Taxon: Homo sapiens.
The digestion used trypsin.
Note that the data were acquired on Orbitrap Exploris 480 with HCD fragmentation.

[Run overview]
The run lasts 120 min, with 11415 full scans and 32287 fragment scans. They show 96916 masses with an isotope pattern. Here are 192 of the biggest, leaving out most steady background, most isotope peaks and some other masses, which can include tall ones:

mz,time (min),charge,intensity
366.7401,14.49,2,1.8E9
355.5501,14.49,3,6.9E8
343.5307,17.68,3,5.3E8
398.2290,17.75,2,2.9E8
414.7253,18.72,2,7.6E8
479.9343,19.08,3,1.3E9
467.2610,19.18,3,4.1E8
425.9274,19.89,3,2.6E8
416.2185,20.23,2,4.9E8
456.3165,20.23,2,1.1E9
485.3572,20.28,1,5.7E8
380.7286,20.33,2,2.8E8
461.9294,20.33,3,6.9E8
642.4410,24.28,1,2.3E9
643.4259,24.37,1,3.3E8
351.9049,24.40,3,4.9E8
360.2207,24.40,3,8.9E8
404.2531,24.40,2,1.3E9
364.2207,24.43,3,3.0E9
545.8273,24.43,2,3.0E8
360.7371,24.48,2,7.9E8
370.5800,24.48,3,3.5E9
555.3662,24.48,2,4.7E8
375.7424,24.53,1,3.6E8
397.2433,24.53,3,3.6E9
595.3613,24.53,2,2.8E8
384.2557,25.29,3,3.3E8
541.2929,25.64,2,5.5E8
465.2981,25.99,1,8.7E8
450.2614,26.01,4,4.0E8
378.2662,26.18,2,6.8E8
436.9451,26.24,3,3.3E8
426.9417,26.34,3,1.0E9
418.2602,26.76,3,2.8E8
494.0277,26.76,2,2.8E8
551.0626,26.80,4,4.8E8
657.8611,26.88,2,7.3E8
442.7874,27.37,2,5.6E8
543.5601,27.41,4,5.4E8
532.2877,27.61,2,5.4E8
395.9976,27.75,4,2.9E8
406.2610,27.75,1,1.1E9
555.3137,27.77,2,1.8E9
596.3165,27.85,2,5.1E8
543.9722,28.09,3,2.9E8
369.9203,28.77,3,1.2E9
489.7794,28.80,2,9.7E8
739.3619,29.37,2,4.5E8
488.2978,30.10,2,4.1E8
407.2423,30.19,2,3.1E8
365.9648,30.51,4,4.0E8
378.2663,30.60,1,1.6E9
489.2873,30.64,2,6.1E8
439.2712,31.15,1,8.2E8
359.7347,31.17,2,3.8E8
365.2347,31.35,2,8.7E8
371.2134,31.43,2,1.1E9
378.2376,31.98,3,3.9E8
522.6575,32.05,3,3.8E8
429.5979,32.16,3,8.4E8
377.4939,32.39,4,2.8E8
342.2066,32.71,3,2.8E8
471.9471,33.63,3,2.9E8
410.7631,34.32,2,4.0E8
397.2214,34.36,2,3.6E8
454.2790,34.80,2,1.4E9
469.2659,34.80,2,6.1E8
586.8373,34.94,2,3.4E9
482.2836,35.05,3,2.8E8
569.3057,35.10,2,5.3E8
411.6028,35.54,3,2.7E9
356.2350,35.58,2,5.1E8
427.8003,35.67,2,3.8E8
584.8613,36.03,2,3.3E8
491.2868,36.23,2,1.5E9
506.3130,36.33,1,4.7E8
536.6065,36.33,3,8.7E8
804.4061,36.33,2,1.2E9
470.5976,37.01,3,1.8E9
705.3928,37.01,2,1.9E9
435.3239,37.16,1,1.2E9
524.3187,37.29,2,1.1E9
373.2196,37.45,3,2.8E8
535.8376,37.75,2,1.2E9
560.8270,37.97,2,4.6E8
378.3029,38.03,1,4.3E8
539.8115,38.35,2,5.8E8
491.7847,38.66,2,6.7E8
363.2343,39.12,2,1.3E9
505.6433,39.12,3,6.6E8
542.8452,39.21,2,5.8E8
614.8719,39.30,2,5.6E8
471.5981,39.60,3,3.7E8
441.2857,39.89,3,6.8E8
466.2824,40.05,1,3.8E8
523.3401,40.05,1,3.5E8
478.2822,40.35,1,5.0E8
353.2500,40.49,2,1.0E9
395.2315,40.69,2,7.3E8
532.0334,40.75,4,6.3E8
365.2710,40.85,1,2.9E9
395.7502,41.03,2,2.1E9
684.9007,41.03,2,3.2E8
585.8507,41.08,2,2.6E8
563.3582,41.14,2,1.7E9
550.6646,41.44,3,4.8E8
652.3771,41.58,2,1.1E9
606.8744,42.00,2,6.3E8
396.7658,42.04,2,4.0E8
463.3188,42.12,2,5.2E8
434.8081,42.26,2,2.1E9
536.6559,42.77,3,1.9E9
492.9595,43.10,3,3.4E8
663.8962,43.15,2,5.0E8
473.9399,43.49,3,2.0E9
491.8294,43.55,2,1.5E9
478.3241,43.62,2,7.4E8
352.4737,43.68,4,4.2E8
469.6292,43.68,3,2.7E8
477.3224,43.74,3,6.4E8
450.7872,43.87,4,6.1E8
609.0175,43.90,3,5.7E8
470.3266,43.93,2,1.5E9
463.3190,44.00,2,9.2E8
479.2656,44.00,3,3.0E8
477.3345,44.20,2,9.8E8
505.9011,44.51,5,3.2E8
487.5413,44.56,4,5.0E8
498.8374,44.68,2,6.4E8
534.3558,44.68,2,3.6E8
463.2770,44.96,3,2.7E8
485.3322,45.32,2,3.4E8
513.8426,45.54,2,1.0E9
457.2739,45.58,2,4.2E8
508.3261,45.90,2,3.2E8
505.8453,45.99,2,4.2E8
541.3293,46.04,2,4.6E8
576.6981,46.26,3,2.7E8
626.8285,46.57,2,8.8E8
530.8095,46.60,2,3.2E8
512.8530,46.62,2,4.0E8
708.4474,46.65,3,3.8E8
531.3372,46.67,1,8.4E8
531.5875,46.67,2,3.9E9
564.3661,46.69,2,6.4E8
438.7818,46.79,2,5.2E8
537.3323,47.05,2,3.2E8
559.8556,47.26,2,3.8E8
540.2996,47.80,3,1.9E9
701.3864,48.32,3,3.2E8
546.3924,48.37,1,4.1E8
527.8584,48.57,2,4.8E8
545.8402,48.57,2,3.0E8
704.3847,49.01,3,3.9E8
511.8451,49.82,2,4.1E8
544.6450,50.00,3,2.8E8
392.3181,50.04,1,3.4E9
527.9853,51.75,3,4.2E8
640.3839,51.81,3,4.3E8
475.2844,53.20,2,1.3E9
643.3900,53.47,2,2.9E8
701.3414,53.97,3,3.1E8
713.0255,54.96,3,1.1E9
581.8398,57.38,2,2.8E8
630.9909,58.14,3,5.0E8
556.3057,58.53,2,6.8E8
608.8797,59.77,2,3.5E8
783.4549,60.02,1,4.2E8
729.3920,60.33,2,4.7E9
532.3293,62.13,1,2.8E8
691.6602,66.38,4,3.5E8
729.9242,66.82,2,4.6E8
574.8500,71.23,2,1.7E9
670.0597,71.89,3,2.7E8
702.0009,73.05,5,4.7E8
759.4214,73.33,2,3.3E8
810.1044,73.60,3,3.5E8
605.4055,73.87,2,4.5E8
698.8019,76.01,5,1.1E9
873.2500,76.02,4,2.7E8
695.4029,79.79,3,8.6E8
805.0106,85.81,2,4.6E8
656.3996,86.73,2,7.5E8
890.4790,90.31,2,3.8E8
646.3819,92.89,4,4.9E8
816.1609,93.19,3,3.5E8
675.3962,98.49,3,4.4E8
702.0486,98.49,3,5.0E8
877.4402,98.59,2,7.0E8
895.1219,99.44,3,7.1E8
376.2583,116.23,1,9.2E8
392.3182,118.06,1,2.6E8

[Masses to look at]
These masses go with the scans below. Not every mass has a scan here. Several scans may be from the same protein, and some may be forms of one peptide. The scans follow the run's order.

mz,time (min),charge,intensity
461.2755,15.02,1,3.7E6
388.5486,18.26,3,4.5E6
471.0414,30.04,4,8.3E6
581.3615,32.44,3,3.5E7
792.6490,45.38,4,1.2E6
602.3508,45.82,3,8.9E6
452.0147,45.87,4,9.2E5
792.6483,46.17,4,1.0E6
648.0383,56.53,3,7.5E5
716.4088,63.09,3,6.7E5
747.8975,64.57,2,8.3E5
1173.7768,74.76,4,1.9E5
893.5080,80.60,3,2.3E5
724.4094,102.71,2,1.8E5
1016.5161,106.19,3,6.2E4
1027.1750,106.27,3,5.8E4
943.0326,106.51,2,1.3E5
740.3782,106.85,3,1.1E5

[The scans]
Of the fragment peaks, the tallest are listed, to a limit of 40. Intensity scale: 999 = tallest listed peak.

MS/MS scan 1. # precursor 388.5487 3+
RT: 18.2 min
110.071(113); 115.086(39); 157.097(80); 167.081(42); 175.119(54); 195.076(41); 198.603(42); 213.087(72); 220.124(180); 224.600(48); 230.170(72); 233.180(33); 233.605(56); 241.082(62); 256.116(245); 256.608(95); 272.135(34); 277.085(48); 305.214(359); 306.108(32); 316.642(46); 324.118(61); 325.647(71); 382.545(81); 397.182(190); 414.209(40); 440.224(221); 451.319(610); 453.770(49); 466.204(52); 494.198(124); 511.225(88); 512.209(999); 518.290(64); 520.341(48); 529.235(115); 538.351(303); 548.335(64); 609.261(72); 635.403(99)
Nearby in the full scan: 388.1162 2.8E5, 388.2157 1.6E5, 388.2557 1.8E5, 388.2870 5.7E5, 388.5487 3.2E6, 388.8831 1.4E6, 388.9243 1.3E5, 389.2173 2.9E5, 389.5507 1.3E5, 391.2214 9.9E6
Annotation:
512.209 b4-NH3
451.319 y1
305.214 cleaved tag
538.351 y2
397.182 b3-NH3
529.235 b4
635.403 y3
511.225 b4-H2O
382.545 p-H2O+++
213.087 int(DP)
609.261 b5-NH3
520.341 y2-H2O
414.209 b3
Ranked matches:
* NWLDPSK(+304.21) [probable, 90%]

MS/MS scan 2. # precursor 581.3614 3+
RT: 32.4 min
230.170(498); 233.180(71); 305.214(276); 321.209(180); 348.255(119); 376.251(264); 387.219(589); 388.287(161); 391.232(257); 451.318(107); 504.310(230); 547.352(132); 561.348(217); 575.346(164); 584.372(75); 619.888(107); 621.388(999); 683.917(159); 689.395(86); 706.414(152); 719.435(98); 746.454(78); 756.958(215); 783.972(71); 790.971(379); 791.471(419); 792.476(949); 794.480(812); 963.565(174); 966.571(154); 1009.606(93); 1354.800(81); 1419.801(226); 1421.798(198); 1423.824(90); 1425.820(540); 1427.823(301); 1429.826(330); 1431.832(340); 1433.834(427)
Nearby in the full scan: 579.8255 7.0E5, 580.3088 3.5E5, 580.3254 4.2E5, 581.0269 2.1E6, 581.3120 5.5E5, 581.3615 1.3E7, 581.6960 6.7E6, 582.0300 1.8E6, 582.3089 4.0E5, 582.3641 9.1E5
Annotation:
621.388 y3
305.214 cleaved tag
376.251 b1
504.310 b2
561.348 b6++
575.346 b3
683.917 y8++
547.352 a3
348.255 a1
619.888 y7++
451.318 y1
689.395 b5
584.372 y6++
Ranked matches:
* (+304.21)-AQAGGK(+304.21)P(+15.99)GK(+304.21) [favoured, 75%]
* another sequence or form [outside chance, 25%]

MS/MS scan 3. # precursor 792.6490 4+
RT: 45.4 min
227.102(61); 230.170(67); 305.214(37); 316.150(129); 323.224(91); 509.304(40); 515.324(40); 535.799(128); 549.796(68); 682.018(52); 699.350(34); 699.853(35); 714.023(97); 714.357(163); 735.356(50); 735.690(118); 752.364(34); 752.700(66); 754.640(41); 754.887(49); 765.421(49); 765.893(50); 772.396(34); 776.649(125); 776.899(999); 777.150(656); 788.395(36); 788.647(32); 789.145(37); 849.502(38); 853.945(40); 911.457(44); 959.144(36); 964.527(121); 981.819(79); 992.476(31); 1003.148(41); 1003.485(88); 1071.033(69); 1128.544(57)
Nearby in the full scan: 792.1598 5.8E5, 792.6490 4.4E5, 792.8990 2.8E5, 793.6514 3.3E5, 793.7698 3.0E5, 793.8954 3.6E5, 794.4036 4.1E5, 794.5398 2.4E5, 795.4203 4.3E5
Annotation:
316.150 y3
776.649 p-CH4SO++++
964.527 y6
735.690 b16+++ M+1
549.796 b7++
735.356 b16+++
911.457 y13++
853.945 y12++
515.324 b2-NH3
849.502 y5
305.214 cleaved tag
788.395 p-NH3++++
788.647 p-NH3++++ M+1
Ranked matches:
* (+304.21)-ARPPQEDM(+15.99)TDREQLTN(+0.98)DK(+304.21)TPEA [favoured, 70%]
* (+304.21)-ARPPQEDM(+15.99)TDREQ(+0.98)LTNDK(+304.21)TPEA [outside chance, 10%]
* another sequence or form [outside chance, 20%]
These differ only in where the modification sits.

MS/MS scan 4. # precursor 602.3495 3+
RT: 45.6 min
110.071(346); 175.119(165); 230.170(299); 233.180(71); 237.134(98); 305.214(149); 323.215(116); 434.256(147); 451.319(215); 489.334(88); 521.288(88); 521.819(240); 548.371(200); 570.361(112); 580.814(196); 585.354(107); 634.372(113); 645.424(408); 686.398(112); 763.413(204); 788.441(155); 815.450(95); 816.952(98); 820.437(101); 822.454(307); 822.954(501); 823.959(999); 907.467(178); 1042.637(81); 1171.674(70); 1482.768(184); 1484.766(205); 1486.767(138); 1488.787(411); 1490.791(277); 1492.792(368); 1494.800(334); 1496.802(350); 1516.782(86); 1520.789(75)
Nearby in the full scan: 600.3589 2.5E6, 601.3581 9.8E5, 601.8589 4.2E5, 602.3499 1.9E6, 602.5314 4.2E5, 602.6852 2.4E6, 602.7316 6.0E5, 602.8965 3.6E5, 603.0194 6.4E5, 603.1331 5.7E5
Annotation:
645.424 y3
521.819 y7++
451.319 y1
763.413 b4
548.371 y2
580.814 b8++
907.467 b6
305.214 cleaved tag
434.256 b1
323.215 y3++
634.372 b3
686.398 y10++
820.437 b5
521.288 b2
1042.637 y7
1171.674 y8
Ranked matches:
* (+304.21)-ESLEGSPRPPK(+304.21) [secure, 99%]

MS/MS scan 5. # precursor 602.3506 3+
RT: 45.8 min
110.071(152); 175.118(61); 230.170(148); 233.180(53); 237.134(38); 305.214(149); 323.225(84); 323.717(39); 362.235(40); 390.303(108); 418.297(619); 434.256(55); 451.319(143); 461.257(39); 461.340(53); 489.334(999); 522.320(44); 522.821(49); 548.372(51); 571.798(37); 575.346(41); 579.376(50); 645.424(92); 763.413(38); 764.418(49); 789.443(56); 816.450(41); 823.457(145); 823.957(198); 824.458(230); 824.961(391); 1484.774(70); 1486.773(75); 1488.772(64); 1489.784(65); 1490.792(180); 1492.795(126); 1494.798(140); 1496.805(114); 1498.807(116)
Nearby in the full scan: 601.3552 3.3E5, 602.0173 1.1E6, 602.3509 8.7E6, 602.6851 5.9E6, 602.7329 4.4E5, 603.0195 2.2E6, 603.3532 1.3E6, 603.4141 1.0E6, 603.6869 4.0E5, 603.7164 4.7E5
The same precursor as scan 4 and at about the same time. Recurring here: that scan's b1, b4, y1, y2 and y3.
Annotation:
305.214 cleaved tag
451.319 y1
645.424 y3
434.256 b1
548.372 y2
763.413 b4
Ranked matches:
* (+304.21)-ESLEGSPRPPK(+304.21) [probable, 90%]

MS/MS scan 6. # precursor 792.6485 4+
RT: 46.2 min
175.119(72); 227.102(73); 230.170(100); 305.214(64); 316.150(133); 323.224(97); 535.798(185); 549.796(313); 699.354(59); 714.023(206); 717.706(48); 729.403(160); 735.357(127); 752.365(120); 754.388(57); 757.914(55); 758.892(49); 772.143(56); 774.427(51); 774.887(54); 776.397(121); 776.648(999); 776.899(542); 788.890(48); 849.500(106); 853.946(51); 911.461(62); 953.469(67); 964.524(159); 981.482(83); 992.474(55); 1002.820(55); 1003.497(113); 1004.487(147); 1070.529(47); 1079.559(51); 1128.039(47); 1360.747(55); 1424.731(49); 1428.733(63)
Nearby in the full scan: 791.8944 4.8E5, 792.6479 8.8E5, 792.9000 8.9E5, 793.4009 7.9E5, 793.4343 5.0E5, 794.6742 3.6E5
Annotation:
776.648 p-CH4SO++++
776.899 p-CH4SO++++ M+1
549.796 b7++
964.524 y6
316.150 y3
735.357 b16+++
849.500 y5
953.469 y14-NH3++
305.214 cleaved tag
911.461 y13++
1079.559 y7
853.946 y12++
Ranked matches:
* (+304.21)-ARPPQEDM(+15.99)TDREQLTN(+0.98)DK(+304.21)TPEA [probable, 85%]
* another sequence or form [outside chance, 15%]

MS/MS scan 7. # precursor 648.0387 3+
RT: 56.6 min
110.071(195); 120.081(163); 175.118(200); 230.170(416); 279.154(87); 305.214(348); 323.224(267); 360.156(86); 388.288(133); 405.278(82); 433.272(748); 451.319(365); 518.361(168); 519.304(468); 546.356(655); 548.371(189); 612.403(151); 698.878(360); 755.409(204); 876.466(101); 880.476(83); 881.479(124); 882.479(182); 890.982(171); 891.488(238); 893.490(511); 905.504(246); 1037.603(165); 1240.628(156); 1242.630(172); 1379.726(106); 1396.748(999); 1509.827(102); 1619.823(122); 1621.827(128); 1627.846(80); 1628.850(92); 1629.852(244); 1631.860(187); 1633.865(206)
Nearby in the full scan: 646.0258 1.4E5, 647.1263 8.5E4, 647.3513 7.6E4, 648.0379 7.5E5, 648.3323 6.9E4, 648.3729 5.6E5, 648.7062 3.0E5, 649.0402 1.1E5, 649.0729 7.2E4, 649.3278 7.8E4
Annotation:
1396.748 y9
433.272 b1
546.356 b2
519.304 y6++
451.319 y1
698.878 y9++
305.214 cleaved tag
905.504 b5
518.361 a2
1037.603 y6
120.081 imm. F
1379.726 y9-NH3
1509.827 y10
360.156 int(PFD)
405.278 a1
Ranked matches:
* (+304.21)-QIPFDTTNNRK(+304.21) [probable, 90%]

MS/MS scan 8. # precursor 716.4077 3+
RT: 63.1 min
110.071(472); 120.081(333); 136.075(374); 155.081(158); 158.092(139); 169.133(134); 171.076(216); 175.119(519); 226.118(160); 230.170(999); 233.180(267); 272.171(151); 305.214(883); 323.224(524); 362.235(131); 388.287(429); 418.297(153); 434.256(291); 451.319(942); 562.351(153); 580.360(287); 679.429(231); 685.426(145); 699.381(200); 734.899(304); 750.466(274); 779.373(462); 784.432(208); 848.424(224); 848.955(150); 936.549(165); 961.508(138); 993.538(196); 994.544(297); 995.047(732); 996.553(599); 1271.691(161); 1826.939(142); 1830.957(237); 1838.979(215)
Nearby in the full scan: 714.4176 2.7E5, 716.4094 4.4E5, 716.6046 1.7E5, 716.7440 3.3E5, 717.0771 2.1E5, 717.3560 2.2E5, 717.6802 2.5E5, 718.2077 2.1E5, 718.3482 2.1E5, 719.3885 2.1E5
Annotation:
451.319 y1
305.214 cleaved tag
779.373 b4
734.899 b7++
434.256 b1
580.360 y2
750.466 y4
679.429 y3
784.432 b8++
699.381 b6++
936.549 y5
562.351 y2-H2O
848.955 b9++
Ranked matches:
* (+304.21)-EETDK(+304.21)WAVEK(+304.21) [secure, 99%]

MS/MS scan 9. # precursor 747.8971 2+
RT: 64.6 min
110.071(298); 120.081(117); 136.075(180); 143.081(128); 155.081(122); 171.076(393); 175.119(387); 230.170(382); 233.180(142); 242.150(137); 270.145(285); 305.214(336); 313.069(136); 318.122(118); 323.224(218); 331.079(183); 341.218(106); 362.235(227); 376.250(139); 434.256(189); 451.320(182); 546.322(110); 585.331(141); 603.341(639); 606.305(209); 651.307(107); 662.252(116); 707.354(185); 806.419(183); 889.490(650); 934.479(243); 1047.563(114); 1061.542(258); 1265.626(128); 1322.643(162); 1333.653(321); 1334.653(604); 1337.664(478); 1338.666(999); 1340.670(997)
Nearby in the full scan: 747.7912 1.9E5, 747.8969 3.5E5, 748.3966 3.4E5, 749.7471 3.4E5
Annotation:
889.490 y7
175.119 y1
305.214 cleaved tag
1061.542 y9
934.479 b6
606.305 b3
434.256 b1
707.354 b4
806.419 b5
318.122 y2-NH3
1047.563 b7
341.218 int(VQL)
Ranked matches:
* (+304.21)-EGDTVQLLC(+57.02)R [secure, 99%]

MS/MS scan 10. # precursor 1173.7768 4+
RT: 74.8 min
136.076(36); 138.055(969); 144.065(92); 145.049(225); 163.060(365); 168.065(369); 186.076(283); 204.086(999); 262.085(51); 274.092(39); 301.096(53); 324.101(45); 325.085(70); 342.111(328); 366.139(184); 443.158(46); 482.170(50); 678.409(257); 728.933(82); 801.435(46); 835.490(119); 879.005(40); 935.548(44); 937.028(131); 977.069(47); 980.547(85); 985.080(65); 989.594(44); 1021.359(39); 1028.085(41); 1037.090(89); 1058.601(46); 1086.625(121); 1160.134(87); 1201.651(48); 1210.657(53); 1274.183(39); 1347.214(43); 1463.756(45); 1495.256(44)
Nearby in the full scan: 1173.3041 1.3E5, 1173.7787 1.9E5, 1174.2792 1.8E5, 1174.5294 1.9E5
Annotation: -
Ranked matches: unidentified

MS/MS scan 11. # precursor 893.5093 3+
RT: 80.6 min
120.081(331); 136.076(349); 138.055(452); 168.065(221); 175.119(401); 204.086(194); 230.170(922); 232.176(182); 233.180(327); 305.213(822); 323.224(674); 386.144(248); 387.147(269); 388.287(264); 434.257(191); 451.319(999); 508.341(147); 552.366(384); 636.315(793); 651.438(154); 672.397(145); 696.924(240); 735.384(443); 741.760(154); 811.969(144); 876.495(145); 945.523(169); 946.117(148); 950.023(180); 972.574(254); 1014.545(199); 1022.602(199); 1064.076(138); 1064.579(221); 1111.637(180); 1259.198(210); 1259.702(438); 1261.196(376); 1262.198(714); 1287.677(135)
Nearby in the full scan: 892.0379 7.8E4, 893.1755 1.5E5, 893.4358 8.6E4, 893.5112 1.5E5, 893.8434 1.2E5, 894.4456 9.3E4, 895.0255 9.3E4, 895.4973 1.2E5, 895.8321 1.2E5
Annotation: -
Ranked matches: no reliable match

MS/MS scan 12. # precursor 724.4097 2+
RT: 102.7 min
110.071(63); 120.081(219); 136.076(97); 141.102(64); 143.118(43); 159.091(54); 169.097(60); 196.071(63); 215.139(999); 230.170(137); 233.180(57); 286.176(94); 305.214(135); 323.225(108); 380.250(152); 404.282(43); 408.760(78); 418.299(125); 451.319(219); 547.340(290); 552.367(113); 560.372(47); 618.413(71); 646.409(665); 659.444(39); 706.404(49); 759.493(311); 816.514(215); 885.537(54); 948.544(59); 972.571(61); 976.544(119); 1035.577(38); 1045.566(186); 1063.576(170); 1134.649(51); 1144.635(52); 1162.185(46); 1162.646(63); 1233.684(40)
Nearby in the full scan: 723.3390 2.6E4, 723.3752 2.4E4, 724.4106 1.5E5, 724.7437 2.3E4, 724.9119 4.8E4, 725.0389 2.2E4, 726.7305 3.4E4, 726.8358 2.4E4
Annotation:
215.139 y2
646.409 b3
759.493 b4
547.340 b2
816.514 b5
1045.566 b7-H2O
1063.576 b7
305.214 cleaved tag
418.299 b1
976.544 b6
286.176 y3
618.413 a3
141.102 int(AP-CO)
1162.646 b8
169.097 int(AP)
948.544 a6
1144.635 b8-H2O
1134.649 a8
1233.684 b9
1035.577 a7
Ranked matches:
* (+304.21)-LEVLGC(+57.02)SVAPV [secure, 99%]

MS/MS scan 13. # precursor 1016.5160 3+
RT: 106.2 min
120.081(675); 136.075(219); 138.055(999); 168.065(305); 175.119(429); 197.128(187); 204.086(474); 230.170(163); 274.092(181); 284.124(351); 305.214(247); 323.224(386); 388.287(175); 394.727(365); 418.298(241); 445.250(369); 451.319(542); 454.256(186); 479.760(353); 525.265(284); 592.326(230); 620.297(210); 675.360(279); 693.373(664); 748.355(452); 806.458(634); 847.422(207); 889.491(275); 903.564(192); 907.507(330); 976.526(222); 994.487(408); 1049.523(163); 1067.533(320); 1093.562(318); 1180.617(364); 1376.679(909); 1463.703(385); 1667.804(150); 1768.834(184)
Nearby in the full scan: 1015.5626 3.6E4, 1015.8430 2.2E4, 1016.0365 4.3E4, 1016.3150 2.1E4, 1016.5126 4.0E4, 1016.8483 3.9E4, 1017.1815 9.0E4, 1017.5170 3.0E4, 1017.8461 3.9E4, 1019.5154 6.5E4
Annotation:
1376.679 y11
120.081 imm. F
693.373 b4
806.458 b5
748.355 y5
175.119 y1
994.487 y7
1463.703 y12
1180.617 b8
284.124 int(PAD)
907.507 b6
1067.533 b7
1093.562 y8
675.360 b4-H2O
889.491 b6-H2O
305.214 cleaved tag
592.326 b3
620.297 y4
847.422 y6
1768.834 y15
1049.523 b7-H2O
1667.804 y14
Ranked matches:
* (+304.21)-ESATITC(+57.02)LVTGFSPADVFVQWMQR [secure, 99%]

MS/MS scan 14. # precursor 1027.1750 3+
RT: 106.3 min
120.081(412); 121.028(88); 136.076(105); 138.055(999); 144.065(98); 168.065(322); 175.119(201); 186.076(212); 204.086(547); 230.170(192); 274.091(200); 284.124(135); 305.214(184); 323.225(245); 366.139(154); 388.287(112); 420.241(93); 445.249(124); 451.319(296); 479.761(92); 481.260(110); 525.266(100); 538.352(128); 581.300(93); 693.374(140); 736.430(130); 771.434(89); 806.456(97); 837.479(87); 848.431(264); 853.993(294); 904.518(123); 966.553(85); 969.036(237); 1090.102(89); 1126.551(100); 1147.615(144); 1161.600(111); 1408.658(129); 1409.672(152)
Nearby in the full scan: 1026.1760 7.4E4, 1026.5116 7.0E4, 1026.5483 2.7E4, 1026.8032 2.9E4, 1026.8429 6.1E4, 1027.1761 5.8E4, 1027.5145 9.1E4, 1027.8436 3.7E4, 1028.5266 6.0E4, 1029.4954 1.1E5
Annotation:
120.081 imm. F
175.119 y1
305.214 cleaved tag
1409.672 y11 M+1
693.374 b4
1408.658 y11
806.456 b5
Ranked matches:
* (+304.21)-ESATITC(+57.02)LVTGFSPADVFVQWM(+31.99)QR [outside chance, 25%]
* (+304.21)-ESATITC(+57.02)LVTGFSPADVFVQW(+31.99)MQR [outside chance, 15%]
* another sequence or form [uncertain, 60%]
These differ only in where the modification sits.

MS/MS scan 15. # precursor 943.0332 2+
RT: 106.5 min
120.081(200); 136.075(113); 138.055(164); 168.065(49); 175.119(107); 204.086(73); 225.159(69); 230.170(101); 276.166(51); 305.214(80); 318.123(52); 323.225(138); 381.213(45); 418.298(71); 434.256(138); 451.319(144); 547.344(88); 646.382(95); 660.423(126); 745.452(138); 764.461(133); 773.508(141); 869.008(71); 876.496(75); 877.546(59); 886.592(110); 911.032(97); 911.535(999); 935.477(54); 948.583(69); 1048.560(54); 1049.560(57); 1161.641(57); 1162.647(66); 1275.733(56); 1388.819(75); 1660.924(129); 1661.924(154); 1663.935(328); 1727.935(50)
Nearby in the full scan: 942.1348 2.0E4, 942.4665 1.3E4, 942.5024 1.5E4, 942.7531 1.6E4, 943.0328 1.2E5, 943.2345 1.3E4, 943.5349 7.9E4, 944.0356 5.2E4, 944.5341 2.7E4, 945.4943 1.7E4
Annotation:
773.508 b4
434.256 b1
660.423 b3
136.075 imm. Y
886.592 b5
175.119 y1
911.032 p-CH4SO++
547.344 b2
305.214 cleaved tag
1162.647 y9-CH4SO M+1
1161.641 y9-CH4SO
1049.560 y8-CH4SO M+1
935.477 y7-CH4SO
1048.560 y8-CH4SO
318.123 y2-NH3
Ranked matches:
* (+304.21)-ELLLLLM(+15.99)QYLC(+57.02)R [secure, 99%]

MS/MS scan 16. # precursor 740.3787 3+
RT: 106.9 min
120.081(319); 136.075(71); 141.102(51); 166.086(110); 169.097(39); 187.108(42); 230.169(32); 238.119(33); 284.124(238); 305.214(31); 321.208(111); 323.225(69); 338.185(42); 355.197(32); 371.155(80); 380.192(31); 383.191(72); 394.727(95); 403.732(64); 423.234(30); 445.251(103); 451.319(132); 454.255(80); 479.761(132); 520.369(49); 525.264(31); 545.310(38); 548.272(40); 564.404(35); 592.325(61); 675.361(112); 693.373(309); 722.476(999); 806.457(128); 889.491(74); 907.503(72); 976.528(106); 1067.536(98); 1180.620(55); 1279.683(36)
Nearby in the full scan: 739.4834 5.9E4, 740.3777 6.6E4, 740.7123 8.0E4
Relative to scan 13, this peptide measures about 828.41 Da lighter. Shared peaks include that scan's b3, b4, b5, b6, b7 and b8. Moved by the same mass: that scan's y11 to 548.272 (y5 here).
Annotation:
120.081 imm. F
693.373 b4
284.124 int(PAD)
806.457 b5
675.361 b4-H2O
166.086 y1
1067.536 b7
371.155 int(SPAD)
889.491 b6-H2O
383.191 int(PADV)
907.503 b6
592.325 b3
1180.620 b8
548.272 y5
1279.683 b9
305.214 cleaved tag
Ranked matches:
* (+304.21)-ESATITC(+57.02)LVTGFSPADVF [secure, 99%]

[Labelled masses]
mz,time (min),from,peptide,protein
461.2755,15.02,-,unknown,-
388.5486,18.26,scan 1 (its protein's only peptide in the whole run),NWLDPSK(+304.21),EPB41L1 (rests on one peptide)
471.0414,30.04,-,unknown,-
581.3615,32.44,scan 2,(+304.21)-AQAGGK(+304.21)P(+15.99)GK(+304.21) (uncertain),"AEBP1, if the peptide is right"
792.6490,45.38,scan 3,(+304.21)-ARPPQEDM(+15.99)TDREQLTN(+0.98)DK(+304.21)TPEA (uncertain),"ITGA8, if the peptide is right"
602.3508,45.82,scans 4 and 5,(+304.21)-ESLEGSPRPPK(+304.21),AEBP1
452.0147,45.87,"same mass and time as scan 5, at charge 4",(+304.21)-ESLEGSPRPPK(+304.21),AEBP1
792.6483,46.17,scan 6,(+304.21)-ARPPQEDM(+15.99)TDREQLTN(+0.98)DK(+304.21)TPEA,ITGA8
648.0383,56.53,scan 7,(+304.21)-QIPFDTTNNRK(+304.21),ITGA8
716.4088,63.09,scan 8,(+304.21)-EETDK(+304.21)WAVEK(+304.21),AEBP1
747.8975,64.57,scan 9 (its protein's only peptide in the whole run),(+304.21)-EGDTVQLLC(+57.02)R,BCAM (rests on one peptide)
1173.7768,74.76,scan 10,unknown,-
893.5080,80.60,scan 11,unknown,-
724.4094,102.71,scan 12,(+304.21)-LEVLGC(+57.02)SVAPV,AEBP1
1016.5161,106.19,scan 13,(+304.21)-ESATITC(+57.02)LVTGFSPADVFVQWMQR,Immunoglobulin mu heavy chain (P0DOX6) (or a close relative)
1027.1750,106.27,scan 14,(+304.21)-ESATITC(+57.02)LVTGFSPADVFVQWM(+31.99)QR (only a guess),"Immunoglobulin mu heavy chain (P0DOX6) (or a close relative), if the peptide is right"
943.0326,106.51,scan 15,(+304.21)-ELLLLLM(+15.99)QYLC(+57.02)R,AEBP1
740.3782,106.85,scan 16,(+304.21)-ESATITC(+57.02)LVTGFSPADVF,Immunoglobulin mu heavy chain (P0DOX6) (or a close relative)

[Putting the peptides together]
- Scans 4, 5, 8, 12 and 15: 4 peptides of Adipocyte enhancer-binding protein 1 (AEBP1, Q8IUX7). These scans cover residues 108-118, 351-360, 535-545 and 633-644 of its 1158 residues. Scan 2 may belong here too.
- Scans 6 and 7: 2 peptides of Integrin alpha-8 (ITGA8, P53708). These scans cover residues 108-118 and 1042-1063 of its 1063 residues. Scan 3 may belong here too.
- Scans 13 and 16: 2 peptides of Immunoglobulin mu heavy chain (P0DOX6). These scans cover residues 468-491 of its 576 residues. Each could also come from a close relative. Scan 14 may belong here too.